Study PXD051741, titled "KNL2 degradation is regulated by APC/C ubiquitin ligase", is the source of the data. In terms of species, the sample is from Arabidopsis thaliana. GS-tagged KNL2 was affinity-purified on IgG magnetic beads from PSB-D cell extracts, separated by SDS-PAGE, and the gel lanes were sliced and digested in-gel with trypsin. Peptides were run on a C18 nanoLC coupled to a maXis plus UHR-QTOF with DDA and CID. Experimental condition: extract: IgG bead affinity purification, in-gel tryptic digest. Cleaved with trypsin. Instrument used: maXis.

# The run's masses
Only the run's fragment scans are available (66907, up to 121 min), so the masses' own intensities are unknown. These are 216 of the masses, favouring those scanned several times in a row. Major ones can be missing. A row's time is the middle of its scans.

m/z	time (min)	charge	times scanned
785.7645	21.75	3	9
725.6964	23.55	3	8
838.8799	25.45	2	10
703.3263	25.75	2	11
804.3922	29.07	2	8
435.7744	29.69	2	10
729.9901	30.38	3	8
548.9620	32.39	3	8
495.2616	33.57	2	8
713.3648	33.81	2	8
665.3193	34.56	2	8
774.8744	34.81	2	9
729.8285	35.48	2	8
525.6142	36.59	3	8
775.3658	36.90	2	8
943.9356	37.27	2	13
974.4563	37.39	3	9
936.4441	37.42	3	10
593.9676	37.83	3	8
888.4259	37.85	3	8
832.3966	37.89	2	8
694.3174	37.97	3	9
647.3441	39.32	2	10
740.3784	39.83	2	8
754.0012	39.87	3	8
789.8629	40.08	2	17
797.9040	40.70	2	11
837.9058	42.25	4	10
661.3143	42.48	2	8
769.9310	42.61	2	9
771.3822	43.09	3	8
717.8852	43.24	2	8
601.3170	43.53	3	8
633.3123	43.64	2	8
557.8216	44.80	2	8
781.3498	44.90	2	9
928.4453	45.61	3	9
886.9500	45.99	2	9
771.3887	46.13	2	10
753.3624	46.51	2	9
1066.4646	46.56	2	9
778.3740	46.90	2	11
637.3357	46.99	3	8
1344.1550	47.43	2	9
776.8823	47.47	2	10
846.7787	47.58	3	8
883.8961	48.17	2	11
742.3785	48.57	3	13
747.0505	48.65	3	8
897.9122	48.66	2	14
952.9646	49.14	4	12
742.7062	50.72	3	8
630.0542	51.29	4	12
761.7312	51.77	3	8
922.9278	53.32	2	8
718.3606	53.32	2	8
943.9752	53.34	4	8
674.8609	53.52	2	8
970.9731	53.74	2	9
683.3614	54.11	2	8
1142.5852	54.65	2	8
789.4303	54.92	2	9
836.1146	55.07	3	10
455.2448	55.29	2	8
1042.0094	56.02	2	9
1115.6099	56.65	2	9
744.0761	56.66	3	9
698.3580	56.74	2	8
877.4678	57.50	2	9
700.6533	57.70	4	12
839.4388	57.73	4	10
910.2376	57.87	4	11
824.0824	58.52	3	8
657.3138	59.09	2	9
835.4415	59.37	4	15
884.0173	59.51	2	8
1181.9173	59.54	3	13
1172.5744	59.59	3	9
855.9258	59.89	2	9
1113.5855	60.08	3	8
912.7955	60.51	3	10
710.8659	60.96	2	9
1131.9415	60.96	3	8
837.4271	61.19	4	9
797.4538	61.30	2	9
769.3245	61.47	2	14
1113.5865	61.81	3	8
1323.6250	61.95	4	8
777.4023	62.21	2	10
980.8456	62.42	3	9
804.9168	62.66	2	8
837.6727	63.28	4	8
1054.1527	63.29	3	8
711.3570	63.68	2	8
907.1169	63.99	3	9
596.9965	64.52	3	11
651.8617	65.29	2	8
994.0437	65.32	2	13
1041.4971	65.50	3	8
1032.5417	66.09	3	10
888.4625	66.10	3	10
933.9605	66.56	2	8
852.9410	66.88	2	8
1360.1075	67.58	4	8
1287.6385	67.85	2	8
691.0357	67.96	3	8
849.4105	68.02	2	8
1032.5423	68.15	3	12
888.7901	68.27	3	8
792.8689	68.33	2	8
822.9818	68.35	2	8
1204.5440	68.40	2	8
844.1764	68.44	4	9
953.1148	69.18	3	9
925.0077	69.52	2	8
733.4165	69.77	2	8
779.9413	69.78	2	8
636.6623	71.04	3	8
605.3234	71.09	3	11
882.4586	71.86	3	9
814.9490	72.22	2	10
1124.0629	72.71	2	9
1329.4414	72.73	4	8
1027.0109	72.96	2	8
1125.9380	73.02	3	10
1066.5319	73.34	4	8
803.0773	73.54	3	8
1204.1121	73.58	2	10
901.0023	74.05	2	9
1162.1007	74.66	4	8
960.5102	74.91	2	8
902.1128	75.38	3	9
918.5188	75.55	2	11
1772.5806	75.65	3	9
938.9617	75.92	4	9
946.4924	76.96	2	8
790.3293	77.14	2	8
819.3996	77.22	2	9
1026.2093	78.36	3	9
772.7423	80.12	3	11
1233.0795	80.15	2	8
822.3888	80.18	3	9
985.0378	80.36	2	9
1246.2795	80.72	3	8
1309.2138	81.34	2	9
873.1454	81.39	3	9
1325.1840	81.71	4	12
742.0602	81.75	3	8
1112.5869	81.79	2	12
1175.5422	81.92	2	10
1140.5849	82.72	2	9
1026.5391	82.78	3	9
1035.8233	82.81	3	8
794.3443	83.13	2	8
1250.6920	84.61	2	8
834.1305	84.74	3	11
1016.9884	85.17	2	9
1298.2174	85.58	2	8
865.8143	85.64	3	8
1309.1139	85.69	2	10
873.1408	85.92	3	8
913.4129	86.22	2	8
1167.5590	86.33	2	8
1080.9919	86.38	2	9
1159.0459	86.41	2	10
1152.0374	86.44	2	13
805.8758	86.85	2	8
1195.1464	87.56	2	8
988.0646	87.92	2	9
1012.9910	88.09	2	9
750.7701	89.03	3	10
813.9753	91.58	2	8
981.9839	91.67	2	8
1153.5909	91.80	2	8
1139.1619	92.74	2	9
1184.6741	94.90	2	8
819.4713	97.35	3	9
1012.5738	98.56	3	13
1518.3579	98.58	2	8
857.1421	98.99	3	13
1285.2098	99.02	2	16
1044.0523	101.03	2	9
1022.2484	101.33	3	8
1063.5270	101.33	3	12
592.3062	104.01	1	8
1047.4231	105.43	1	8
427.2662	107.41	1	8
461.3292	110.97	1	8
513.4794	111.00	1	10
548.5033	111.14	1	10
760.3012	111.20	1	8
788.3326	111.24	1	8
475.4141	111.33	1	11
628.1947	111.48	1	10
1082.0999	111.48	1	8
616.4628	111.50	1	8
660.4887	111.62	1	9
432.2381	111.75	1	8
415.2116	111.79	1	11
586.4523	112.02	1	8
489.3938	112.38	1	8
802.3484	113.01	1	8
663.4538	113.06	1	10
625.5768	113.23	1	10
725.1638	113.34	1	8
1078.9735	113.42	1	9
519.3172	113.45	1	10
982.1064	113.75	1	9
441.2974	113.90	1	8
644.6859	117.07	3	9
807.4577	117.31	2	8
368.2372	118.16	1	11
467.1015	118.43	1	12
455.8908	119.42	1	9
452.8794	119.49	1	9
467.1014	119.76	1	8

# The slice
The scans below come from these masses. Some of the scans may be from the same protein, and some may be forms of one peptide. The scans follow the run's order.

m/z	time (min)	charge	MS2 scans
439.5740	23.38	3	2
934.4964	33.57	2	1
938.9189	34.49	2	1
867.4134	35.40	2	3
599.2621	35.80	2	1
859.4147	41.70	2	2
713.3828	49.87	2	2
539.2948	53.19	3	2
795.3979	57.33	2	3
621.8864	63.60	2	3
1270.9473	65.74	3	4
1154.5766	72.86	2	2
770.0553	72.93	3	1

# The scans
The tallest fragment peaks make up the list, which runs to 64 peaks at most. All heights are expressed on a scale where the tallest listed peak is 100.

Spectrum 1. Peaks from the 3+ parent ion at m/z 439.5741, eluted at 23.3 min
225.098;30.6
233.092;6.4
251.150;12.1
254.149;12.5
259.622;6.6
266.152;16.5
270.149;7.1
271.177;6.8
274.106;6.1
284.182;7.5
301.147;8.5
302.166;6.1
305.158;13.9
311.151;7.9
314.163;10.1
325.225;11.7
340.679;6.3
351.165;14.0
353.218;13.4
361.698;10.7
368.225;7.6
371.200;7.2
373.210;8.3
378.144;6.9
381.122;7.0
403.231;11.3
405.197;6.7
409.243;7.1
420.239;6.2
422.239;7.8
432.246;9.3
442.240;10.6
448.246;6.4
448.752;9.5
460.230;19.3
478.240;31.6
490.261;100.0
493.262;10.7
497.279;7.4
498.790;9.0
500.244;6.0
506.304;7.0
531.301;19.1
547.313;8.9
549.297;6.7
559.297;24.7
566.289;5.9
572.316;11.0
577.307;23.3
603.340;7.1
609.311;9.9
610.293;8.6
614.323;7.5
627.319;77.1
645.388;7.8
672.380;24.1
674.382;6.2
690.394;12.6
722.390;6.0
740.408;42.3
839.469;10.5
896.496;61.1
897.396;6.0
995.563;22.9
Marked peaks:
m/z 225.098: b2
m/z 251.150: int. LH
m/z 254.149: int. PVG
m/z 305.158: y5-18(2+)
m/z 314.163: y5(2+)
m/z 353.218: int. PVGV
m/z 361.698: y6-18(2+)
m/z 403.231: y3
m/z 420.239: y7(2+)
m/z 448.752: y8(2+)
m/z 460.230: b5-18
m/z 478.240: b5
m/z 490.261: y4
m/z 559.297: b6-18
m/z 577.307: b6
m/z 609.311: y5-18
m/z 610.293: y5-17
m/z 627.319: y5
m/z 672.380: b7-18
m/z 690.394: b7
m/z 722.390: y6-18
m/z 740.408: y6
m/z 839.469: y7
m/z 896.496: y8
m/z 995.563: y9
Proposed sequence: HSPVGVLHSIDR (99%)

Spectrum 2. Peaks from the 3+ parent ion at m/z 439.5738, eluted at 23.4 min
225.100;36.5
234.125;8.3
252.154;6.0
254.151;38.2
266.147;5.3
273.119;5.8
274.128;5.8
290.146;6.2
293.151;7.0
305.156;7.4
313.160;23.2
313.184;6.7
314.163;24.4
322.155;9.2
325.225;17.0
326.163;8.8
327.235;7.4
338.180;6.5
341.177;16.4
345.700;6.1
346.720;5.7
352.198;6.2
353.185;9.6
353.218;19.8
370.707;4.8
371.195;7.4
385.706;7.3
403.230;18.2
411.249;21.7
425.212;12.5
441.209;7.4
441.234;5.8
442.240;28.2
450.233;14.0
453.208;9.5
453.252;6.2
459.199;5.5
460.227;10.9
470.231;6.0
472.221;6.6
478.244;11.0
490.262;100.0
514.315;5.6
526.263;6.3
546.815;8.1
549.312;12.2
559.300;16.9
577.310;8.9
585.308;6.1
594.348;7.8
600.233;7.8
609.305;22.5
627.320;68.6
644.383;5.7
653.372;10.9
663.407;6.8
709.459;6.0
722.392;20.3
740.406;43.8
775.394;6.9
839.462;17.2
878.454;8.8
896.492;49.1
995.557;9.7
Same precursor as scan 1 and at about the same time. Shared peaks include scan 1's y3, y4, y5, y5(2+), y6, y7, y8 and y9.
Marked peaks:
m/z 225.100: b2
m/z 254.151: int. PVG
m/z 273.119: y2-17
m/z 290.146: y2
m/z 305.156: y5-18(2+)
m/z 314.163: y5(2+)
m/z 322.155: b3
m/z 338.180: int. LHS
m/z 345.700: b7(2+)
m/z 353.218: int. PVGV
m/z 370.707: y6(2+)
m/z 403.230: y3
m/z 453.208: int. HSID
m/z 460.227: b5-18
m/z 478.244: b5
m/z 490.262: y4
m/z 546.815: y10(2+)
m/z 549.312: a6
m/z 559.300: b6-18
m/z 577.310: b6
m/z 609.305: y5-18
m/z 627.320: y5
m/z 722.392: y6-18
m/z 740.406: y6
m/z 839.462: y7
m/z 896.492: y8
m/z 995.557: y9
Proposed sequence: HSPVGVLHSIDR (99%)

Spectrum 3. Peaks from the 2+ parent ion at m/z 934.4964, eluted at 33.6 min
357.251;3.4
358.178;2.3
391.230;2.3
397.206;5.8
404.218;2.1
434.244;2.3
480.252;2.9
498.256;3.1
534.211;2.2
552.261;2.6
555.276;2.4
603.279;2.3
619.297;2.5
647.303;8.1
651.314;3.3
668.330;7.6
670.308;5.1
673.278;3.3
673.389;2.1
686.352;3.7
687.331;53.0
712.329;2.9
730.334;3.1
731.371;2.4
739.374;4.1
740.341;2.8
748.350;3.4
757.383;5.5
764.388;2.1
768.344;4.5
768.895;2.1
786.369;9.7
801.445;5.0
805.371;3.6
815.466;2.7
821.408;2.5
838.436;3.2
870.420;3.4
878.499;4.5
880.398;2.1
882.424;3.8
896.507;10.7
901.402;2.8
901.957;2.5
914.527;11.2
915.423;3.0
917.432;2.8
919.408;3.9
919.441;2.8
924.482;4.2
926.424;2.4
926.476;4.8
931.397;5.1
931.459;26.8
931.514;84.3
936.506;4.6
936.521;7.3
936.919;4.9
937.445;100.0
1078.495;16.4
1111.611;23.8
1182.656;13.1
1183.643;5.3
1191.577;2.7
Marked peaks:
m/z 357.251: y3
m/z 668.330: b8-18
m/z 673.389: y6
m/z 686.352: b8
m/z 739.374: b9-18
m/z 757.383: b9
m/z 801.445: y7
m/z 1111.611: y10
m/z 1182.656: y11
Proposed sequence: VAASNGSVAPNVQTTNPLK (90%)

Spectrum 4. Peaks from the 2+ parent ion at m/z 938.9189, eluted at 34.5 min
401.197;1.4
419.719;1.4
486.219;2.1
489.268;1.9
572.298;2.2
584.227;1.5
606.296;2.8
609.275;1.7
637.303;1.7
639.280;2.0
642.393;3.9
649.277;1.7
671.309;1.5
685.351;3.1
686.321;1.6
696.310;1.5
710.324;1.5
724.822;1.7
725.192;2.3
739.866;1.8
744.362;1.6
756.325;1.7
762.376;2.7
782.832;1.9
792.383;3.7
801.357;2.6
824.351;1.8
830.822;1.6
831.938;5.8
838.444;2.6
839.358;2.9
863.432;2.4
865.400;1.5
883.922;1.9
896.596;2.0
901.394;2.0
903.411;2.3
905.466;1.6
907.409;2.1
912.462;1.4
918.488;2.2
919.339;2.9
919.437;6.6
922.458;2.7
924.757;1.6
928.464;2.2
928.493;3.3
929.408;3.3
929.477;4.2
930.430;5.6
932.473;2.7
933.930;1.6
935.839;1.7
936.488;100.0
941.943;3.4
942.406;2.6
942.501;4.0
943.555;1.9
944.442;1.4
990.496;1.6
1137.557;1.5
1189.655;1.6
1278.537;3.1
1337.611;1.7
Marked peaks:
m/z 486.219: b5
m/z 639.280: y5
m/z 696.310: y12(2+)
m/z 724.822: y13(2+)
m/z 801.357: b8
m/z 903.411: y16(2+)
m/z 1278.537: y11
Proposed sequence: ALEN[Deamidated]GLSDVNSHDAYDR (55%)

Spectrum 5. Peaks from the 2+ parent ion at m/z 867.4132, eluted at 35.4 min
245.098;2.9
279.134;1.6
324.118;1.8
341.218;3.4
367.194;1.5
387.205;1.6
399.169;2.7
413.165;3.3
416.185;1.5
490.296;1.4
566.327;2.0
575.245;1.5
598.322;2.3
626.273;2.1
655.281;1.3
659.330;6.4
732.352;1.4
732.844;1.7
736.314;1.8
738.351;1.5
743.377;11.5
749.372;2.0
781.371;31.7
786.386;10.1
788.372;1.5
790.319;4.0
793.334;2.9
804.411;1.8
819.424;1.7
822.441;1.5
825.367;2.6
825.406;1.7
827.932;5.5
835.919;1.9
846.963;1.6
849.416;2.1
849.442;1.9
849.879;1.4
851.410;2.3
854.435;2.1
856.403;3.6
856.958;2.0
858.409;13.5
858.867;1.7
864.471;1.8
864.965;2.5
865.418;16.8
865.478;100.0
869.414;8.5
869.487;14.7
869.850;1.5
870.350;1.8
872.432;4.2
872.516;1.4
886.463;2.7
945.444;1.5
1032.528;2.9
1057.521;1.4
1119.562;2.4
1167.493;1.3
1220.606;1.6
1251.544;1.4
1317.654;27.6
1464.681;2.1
Marked peaks:
m/z 341.218: y3
m/z 399.169: b4-18
m/z 566.327: y5
m/z 659.330: y11(2+)
m/z 732.844: y12(2+)
m/z 749.372: y13-64(2+)
m/z 781.371: y13(2+)
m/z 858.409: precursor-18(2+)
m/z 1220.606: y10
m/z 1317.654: y11
m/z 1464.681: y12
Proposed sequence: ATPM[Oxidation]PSFYQEPQPPK (90%)

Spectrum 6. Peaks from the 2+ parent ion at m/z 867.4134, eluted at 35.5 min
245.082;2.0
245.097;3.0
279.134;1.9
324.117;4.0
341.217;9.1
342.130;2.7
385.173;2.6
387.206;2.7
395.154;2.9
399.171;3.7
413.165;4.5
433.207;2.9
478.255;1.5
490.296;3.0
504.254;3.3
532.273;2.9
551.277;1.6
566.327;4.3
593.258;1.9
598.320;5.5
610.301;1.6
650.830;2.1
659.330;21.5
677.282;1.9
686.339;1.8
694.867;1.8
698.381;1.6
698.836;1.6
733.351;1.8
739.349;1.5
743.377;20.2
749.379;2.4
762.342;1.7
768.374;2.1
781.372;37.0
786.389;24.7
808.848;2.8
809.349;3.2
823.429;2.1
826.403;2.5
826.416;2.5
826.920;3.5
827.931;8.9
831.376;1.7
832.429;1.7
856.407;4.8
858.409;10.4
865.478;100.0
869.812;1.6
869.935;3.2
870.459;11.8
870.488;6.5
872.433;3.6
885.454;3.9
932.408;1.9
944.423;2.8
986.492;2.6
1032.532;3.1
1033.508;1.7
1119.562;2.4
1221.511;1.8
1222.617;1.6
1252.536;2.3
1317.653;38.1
Same precursor as scan 5 and at about the same time. The peaks in common include that scan's y3, y5, y11, y11(2+) and y13(2+).
Marked peaks:
m/z 341.217: y3
m/z 399.171: b4-18
m/z 566.327: y5
m/z 659.330: y11(2+)
m/z 781.372: y13(2+)
m/z 823.429: y7
m/z 858.409: precursor-18(2+)
m/z 986.492: y8
m/z 1317.653: y11
Proposed sequence: ATPM[Oxidation]PSFYQEPQPPK (90%)

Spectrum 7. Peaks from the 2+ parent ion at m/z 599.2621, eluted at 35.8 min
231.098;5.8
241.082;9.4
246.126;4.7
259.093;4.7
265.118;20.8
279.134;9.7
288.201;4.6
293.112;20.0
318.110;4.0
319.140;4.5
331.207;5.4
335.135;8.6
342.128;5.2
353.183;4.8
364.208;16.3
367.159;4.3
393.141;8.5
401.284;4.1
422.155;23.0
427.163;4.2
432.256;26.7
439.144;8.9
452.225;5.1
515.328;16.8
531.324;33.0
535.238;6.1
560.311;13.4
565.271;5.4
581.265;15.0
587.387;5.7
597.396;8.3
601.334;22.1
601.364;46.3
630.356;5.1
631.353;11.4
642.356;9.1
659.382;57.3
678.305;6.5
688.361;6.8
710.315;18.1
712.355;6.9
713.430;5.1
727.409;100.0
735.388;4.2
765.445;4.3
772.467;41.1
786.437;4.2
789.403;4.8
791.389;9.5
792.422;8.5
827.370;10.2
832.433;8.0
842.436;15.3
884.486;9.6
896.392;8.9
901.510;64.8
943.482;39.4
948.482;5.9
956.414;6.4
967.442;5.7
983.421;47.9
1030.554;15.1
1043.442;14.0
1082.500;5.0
Marked peaks:
m/z 565.271: y4
m/z 712.355: y5
m/z 827.370: y6
m/z 956.414: y7
m/z 1043.442: y8
Proposed sequence: GPSEDFNEFR (90%)

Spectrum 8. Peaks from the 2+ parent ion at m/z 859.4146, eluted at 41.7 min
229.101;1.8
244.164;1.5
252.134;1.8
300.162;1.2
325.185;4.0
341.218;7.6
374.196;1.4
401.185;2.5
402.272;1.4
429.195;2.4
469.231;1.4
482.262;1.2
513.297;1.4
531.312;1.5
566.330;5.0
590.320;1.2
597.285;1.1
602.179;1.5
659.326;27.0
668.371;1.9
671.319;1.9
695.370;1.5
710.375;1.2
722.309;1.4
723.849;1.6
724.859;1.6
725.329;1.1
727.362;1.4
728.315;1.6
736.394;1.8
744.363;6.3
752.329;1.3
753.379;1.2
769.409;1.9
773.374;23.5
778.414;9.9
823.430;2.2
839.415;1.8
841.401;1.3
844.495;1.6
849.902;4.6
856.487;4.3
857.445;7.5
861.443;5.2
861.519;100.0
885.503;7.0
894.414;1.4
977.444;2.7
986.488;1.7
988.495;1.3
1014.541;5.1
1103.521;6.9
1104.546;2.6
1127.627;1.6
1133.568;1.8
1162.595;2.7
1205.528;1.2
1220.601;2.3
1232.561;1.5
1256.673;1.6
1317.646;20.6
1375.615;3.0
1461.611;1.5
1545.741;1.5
Relative to scan 5, the neutral mass is about 16.00 Da lighter. Shared peaks include scan 5's y3, y5, y10, y11 and y11(2+). Shifted by that mass, divided by the ion's charge: scan 5's y13(2+) to 773.374.
Marked peaks:
m/z 244.164: y2
m/z 252.134: b3-18
m/z 341.218: y3
m/z 401.185: b4
m/z 566.330: y5
m/z 659.326: y11(2+)
m/z 695.370: y6
m/z 752.329: int. PSFYQE
m/z 773.374: y13(2+)
m/z 823.430: y7
m/z 986.488: y8
m/z 1133.568: y9
m/z 1220.601: y10
m/z 1317.646: y11
m/z 1545.741: y13
Proposed sequence: ATPMPSFYQEPQPPK (99%)

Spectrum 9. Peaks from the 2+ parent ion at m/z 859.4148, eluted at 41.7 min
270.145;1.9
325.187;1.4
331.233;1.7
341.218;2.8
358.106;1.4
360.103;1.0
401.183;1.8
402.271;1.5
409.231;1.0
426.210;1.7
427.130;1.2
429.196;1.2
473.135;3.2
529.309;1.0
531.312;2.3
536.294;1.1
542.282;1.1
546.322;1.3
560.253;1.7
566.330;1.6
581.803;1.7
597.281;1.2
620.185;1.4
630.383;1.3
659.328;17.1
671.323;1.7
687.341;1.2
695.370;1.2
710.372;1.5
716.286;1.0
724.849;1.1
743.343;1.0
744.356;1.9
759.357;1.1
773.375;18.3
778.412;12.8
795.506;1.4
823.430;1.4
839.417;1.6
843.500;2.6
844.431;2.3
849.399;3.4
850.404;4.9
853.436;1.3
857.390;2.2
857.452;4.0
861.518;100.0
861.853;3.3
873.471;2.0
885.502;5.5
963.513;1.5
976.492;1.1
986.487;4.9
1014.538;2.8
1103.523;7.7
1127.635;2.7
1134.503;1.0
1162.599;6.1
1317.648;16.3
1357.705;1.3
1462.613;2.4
Same precursor as scan 8 and at about the same time. Shared peaks include that scan's y3, y5, y6, y7, y8, y11, y11(2+) and y13(2+).
Marked peaks:
m/z 270.145: b3
m/z 341.218: y3
m/z 401.183: b4
m/z 560.253: int. PMPSF
m/z 566.330: y5
m/z 659.328: y11(2+)
m/z 695.370: y6
m/z 724.849: y12(2+)
m/z 773.375: y13(2+)
m/z 823.430: y7
m/z 850.404: precursor-18(2+)
m/z 986.487: y8
m/z 1134.503: b10-18
m/z 1317.648: y11
Proposed sequence: ATPMPSFYQEPQPPK (99%)

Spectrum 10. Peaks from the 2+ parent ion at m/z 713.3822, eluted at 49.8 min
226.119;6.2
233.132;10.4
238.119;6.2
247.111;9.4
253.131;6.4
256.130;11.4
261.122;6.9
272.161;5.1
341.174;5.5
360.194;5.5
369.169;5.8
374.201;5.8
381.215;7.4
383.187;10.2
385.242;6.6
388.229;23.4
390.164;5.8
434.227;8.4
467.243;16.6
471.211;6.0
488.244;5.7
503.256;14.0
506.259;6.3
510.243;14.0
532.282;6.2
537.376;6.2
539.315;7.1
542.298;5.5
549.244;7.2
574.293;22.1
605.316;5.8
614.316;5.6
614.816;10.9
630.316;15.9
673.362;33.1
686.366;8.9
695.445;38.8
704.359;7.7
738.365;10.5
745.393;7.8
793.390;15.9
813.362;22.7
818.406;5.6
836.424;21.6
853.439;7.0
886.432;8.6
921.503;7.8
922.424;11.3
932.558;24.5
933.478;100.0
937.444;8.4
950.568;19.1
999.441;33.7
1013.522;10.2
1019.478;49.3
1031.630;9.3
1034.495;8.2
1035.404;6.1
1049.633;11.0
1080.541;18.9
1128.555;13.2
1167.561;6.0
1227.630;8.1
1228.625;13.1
Marked peaks:
m/z 381.215: y3
m/z 605.316: y10-18(2+)
m/z 614.316: y10(2+)
m/z 738.365: y6
m/z 1013.522: y8
m/z 1128.555: y9
m/z 1227.630: y10
Proposed sequence: VVVDKFEDLFSK (90%)

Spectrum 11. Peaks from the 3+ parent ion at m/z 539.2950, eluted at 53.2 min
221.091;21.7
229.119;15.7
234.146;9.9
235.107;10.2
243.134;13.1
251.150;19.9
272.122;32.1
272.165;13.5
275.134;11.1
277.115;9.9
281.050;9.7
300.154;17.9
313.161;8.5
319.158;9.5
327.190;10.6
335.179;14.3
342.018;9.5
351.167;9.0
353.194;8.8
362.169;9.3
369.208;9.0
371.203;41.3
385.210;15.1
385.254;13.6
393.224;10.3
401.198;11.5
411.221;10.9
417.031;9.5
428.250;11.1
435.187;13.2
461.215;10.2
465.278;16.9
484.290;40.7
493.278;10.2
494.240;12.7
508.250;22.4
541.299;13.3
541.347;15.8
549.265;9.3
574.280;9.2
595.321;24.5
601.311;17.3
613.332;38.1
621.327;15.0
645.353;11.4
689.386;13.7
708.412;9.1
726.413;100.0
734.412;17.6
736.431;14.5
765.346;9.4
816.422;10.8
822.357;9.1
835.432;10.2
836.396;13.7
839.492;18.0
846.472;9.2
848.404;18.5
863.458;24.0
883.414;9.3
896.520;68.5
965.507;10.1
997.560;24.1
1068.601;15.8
Marked peaks:
m/z 221.091: b2
m/z 229.119: int. DL
m/z 234.146: y2
m/z 243.134: int. LE
m/z 251.150: int. LH
m/z 272.122: int. GVD
m/z 300.154: int. DLA
m/z 353.194: y3-18
m/z 371.203: y3
m/z 385.210: int. GVDL
m/z 435.187: b4
m/z 484.290: y4
m/z 493.278: int. LELH
m/z 595.321: y5-18
m/z 613.332: y5
m/z 689.386: y13-18(2+)
m/z 708.412: y6-18
m/z 726.413: y6
m/z 839.492: y7
m/z 896.520: y8
m/z 997.560: y9
m/z 1068.601: y10
Proposed sequence: YGVDLATGILELHSK (99%)

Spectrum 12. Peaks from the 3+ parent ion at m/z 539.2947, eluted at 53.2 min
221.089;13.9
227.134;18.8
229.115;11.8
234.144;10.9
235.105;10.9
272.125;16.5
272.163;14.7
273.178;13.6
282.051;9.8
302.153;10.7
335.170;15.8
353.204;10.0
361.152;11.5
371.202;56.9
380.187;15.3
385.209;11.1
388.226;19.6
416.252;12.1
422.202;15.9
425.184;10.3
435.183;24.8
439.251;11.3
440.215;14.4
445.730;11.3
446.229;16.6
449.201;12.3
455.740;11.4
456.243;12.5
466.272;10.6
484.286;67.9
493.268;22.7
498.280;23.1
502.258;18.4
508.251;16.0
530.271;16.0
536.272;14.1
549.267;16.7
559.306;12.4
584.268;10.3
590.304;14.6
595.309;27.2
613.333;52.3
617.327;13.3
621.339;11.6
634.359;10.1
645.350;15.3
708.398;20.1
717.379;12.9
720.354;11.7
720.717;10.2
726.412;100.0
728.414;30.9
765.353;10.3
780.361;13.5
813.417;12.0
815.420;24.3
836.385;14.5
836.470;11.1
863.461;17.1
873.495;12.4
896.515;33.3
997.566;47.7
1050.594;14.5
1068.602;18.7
The same precursor as scan 11 and at about the same time. Recurring here: that scan's y2, y3, y4, y5, y6, y8, y9 and y10.
Marked peaks:
m/z 221.089: b2
m/z 229.115: int. DL
m/z 234.144: y2
m/z 272.125: int. GVD
m/z 371.202: y3
m/z 385.209: int. GVDL
m/z 435.183: b4
m/z 466.272: y4-18
m/z 484.286: y4
m/z 613.333: y5
m/z 708.398: y6-18
m/z 720.354: b7
m/z 726.412: y6
m/z 896.515: y8
m/z 997.566: y9
m/z 1050.594: y10-18
m/z 1068.602: y10
Proposed sequence: YGVDLATGILELHSK (99%)

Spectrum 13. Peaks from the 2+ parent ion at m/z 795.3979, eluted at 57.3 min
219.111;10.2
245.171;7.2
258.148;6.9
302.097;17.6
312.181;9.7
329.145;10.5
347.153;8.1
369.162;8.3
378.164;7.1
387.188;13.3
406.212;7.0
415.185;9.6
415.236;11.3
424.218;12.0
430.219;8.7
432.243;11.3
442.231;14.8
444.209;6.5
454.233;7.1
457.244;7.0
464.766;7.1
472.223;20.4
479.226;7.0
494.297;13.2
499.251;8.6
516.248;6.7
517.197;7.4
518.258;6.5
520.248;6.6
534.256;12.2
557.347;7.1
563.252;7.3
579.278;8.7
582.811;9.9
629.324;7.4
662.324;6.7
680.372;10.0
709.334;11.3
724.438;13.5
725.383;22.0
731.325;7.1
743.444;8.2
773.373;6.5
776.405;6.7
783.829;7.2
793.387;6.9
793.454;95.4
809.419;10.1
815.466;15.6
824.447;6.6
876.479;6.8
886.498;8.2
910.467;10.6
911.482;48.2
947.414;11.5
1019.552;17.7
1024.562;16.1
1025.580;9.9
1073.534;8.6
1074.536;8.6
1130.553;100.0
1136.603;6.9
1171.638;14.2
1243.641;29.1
Marked peaks:
m/z 329.145: b4-18
m/z 347.153: b4
m/z 442.231: b5-18
m/z 494.297: y4
m/z 499.251: b6-18
m/z 662.324: b7-18
m/z 680.372: y5
m/z 809.419: y6
m/z 910.467: y7
m/z 1073.534: y8
m/z 1074.536: y8 M+1
m/z 1130.553: y9
m/z 1243.641: y10
Proposed sequence: SSATLGYTEWFLSK (99%)

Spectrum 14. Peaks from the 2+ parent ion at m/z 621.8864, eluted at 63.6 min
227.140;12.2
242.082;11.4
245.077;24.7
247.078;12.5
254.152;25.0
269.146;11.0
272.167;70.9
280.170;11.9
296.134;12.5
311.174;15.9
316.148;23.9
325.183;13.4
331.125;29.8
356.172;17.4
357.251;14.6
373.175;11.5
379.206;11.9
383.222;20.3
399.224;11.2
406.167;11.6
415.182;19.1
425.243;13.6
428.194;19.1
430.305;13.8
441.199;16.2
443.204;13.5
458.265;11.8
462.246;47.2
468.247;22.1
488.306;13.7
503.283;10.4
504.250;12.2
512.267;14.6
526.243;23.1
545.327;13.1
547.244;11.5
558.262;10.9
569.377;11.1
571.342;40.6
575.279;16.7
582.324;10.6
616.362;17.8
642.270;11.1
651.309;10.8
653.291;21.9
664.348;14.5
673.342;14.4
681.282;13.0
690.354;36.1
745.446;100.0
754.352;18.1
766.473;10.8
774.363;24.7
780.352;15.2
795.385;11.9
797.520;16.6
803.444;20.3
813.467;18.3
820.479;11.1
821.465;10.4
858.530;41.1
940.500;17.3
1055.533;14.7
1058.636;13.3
Marked peaks:
m/z 254.152: b3-18
m/z 430.305: y4
m/z 545.327: y5
m/z 745.446: y7
m/z 813.467: b8
m/z 858.530: y8
m/z 1058.636: y10
Proposed sequence: LASLISLDGILK (90%)

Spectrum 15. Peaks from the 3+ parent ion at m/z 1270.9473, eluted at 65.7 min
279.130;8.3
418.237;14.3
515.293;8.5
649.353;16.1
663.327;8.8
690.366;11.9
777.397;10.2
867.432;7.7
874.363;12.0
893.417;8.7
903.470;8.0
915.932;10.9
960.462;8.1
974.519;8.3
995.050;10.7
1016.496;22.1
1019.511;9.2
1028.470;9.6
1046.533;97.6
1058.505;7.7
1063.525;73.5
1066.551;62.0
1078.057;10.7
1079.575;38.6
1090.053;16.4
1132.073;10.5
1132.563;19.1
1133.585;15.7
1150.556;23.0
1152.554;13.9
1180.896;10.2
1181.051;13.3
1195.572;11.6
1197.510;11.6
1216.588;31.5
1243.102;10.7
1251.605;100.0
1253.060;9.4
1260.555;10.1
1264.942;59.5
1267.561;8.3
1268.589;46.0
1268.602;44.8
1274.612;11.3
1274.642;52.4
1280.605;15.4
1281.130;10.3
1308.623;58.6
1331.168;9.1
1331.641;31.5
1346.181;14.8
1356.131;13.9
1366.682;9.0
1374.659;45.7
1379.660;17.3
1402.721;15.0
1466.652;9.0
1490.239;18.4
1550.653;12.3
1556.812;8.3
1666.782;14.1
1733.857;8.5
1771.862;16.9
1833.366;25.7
Marked peaks:
m/z 649.353: y6
m/z 960.462: y19-18(2+)
m/z 1063.525: y9
m/z 1150.556: y10
m/z 1216.588: b23(2+)
m/z 1243.102: b24-18(2+)
m/z 1251.605: y11
m/z 1264.942: precursor-18(3+)
m/z 1308.623: y12
m/z 1374.659: b27(2+)
m/z 1379.660: y13
Proposed sequence: IIAGKPDDTEYEIIEGESESALAAGTSPWMNSSTLK (60%)

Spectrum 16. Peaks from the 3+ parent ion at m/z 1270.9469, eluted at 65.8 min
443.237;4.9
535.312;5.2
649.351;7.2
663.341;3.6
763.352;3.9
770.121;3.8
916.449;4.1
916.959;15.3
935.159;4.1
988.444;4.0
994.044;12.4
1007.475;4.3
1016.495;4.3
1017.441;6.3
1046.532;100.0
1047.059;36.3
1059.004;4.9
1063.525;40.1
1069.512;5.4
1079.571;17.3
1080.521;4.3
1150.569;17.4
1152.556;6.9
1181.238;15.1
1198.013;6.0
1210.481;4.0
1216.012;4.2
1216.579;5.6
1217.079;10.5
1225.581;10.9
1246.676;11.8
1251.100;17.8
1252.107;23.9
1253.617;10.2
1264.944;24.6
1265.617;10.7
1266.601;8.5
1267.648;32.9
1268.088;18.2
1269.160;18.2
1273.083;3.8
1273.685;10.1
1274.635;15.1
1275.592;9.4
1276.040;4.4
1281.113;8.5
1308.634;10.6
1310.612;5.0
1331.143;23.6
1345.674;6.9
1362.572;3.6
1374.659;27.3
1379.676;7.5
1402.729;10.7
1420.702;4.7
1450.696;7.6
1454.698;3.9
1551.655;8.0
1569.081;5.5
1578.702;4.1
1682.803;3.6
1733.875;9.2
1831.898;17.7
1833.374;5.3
Marked peaks:
m/z 535.312: y5
m/z 649.351: y6
m/z 763.352: y7-17
m/z 916.959: y18-18(2+)
m/z 1063.525: y9
m/z 1150.569: y10
m/z 1216.579: b23(2+)
m/z 1217.079: b23(2+) M+1
m/z 1252.107: b24(2+)
m/z 1264.944: precursor-18(3+)
m/z 1308.634: y12
m/z 1331.143: b26(2+)
m/z 1374.659: b27(2+)
m/z 1379.676: y13
m/z 1450.696: y14
Proposed sequence: IIAGKPDDTEYEIIEGESESALAAGTSPWMNSSTLK (60%)

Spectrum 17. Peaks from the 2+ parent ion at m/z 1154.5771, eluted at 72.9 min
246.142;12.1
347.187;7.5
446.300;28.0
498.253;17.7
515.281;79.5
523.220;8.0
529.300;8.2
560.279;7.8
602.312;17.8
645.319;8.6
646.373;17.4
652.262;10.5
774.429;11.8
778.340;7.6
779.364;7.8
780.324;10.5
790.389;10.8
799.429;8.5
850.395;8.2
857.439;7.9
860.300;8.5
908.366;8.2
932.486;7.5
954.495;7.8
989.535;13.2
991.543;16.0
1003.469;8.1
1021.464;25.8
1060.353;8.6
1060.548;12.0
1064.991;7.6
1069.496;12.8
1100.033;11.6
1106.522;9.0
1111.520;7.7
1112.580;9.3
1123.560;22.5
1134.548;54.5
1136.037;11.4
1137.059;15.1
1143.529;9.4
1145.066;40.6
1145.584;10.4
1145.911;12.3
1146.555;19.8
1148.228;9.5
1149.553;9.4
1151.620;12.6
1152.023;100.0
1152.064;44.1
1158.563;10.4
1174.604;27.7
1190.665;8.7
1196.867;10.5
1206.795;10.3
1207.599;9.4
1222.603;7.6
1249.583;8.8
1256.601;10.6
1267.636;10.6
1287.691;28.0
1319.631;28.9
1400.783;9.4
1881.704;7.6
Marked peaks:
m/z 446.300: y4
m/z 523.220: b4
m/z 646.373: y6
m/z 652.262: b5
m/z 774.429: y7
m/z 780.324: b6
m/z 908.366: b7
m/z 989.535: y9
m/z 1003.469: b8-18
m/z 1021.464: b8
m/z 1060.548: y10
m/z 1134.548: b9
m/z 1145.584: precursor-18(2+)
m/z 1174.604: y11
m/z 1287.691: y12
m/z 1319.631: b11
m/z 1400.783: y13
Proposed sequence: MYDLEQQIINASQQAESLVK (99%)

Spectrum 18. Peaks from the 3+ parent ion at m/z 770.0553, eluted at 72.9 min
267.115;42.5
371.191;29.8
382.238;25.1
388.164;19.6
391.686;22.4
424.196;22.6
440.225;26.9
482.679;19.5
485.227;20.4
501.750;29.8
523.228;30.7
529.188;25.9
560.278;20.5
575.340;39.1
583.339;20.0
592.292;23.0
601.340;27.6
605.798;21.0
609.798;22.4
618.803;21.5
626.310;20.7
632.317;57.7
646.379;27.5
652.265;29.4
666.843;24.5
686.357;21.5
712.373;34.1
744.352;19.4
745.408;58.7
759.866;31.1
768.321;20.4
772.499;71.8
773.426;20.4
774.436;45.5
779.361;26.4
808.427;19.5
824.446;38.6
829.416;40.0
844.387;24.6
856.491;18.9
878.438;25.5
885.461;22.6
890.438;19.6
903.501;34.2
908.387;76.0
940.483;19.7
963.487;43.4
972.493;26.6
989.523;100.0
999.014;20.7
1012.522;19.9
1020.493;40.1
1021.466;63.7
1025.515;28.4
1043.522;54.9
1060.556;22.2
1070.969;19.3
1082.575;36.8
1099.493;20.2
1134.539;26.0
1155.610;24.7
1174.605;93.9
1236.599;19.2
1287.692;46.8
The same neutral mass as scan 17, in a different charge state and at about the same time. Recurring here: scan 17's b8, b9, y6, y7, y9, y10, y11 and y12.
Marked peaks:
m/z 267.115: a2
m/z 371.191: int. LEQ
m/z 523.228: b4
m/z 575.340: y5
m/z 646.379: y6
m/z 652.265: b5
m/z 774.436: y7
m/z 885.461: y8-17
m/z 908.387: b7
m/z 972.493: y9-17
m/z 989.523: y9
m/z 999.014: y18-17(2+)
m/z 1021.466: b8
m/z 1060.556: y10
m/z 1134.539: b9
m/z 1174.605: y11
m/z 1287.692: y12
Proposed sequence: MYDLEQQIINASQQAESLVK (99%)

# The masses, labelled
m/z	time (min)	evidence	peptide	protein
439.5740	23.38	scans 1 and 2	HSPVGVLHSIDR	KOC1
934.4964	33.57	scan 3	VAASNGSVAPNVQTTNPLK	WDL5
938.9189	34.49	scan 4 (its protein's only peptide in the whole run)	ALEN[Deamidated]GLSDVNSHDAYDR (uncertain)	ARI8, if the peptide is right (rests on one peptide)
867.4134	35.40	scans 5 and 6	ATPM[Oxidation]PSFYQEPQPPK	WDL5
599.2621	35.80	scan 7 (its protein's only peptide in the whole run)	GPSEDFNEFR	ARI8 (rests on one peptide)
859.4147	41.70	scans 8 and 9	ATPMPSFYQEPQPPK	WDL5
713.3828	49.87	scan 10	VVVDKFEDLFSK	KOC1
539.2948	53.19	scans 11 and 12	YGVDLATGILELHSK	KOC1
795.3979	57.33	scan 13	SSATLGYTEWFLSK	KOC1
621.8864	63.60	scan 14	LASLISLDGILK	KIN14A
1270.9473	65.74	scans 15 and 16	IIAGKPDDTEYEIIEGESESALAAGTSPWMNSSTLK (uncertain)	KOC1, if the peptide is right
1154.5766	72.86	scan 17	MYDLEQQIINASQQAESLVK	SNX2B
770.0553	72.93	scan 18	MYDLEQQIINASQQAESLVK	SNX2B

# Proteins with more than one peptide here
- Scans 1, 2, 10, 11, 12 and 13: 4 peptides of Protein KINASE OF THE OUTER CHLOROPLAST MEMBRANE 1 (KOC1, Q8RWX4). These scans cover residues 86-97, 148-162, 326-339 and 424-435 of its 611 residues. Scans 15 and 16 may belong here too.
- Scans 3, 5, 6, 8 and 9: 2 peptides of Protein WVD2-like 5 (WDL5, Q94C48). These scans cover residues 118-136 and 262-276 of its 437 residues.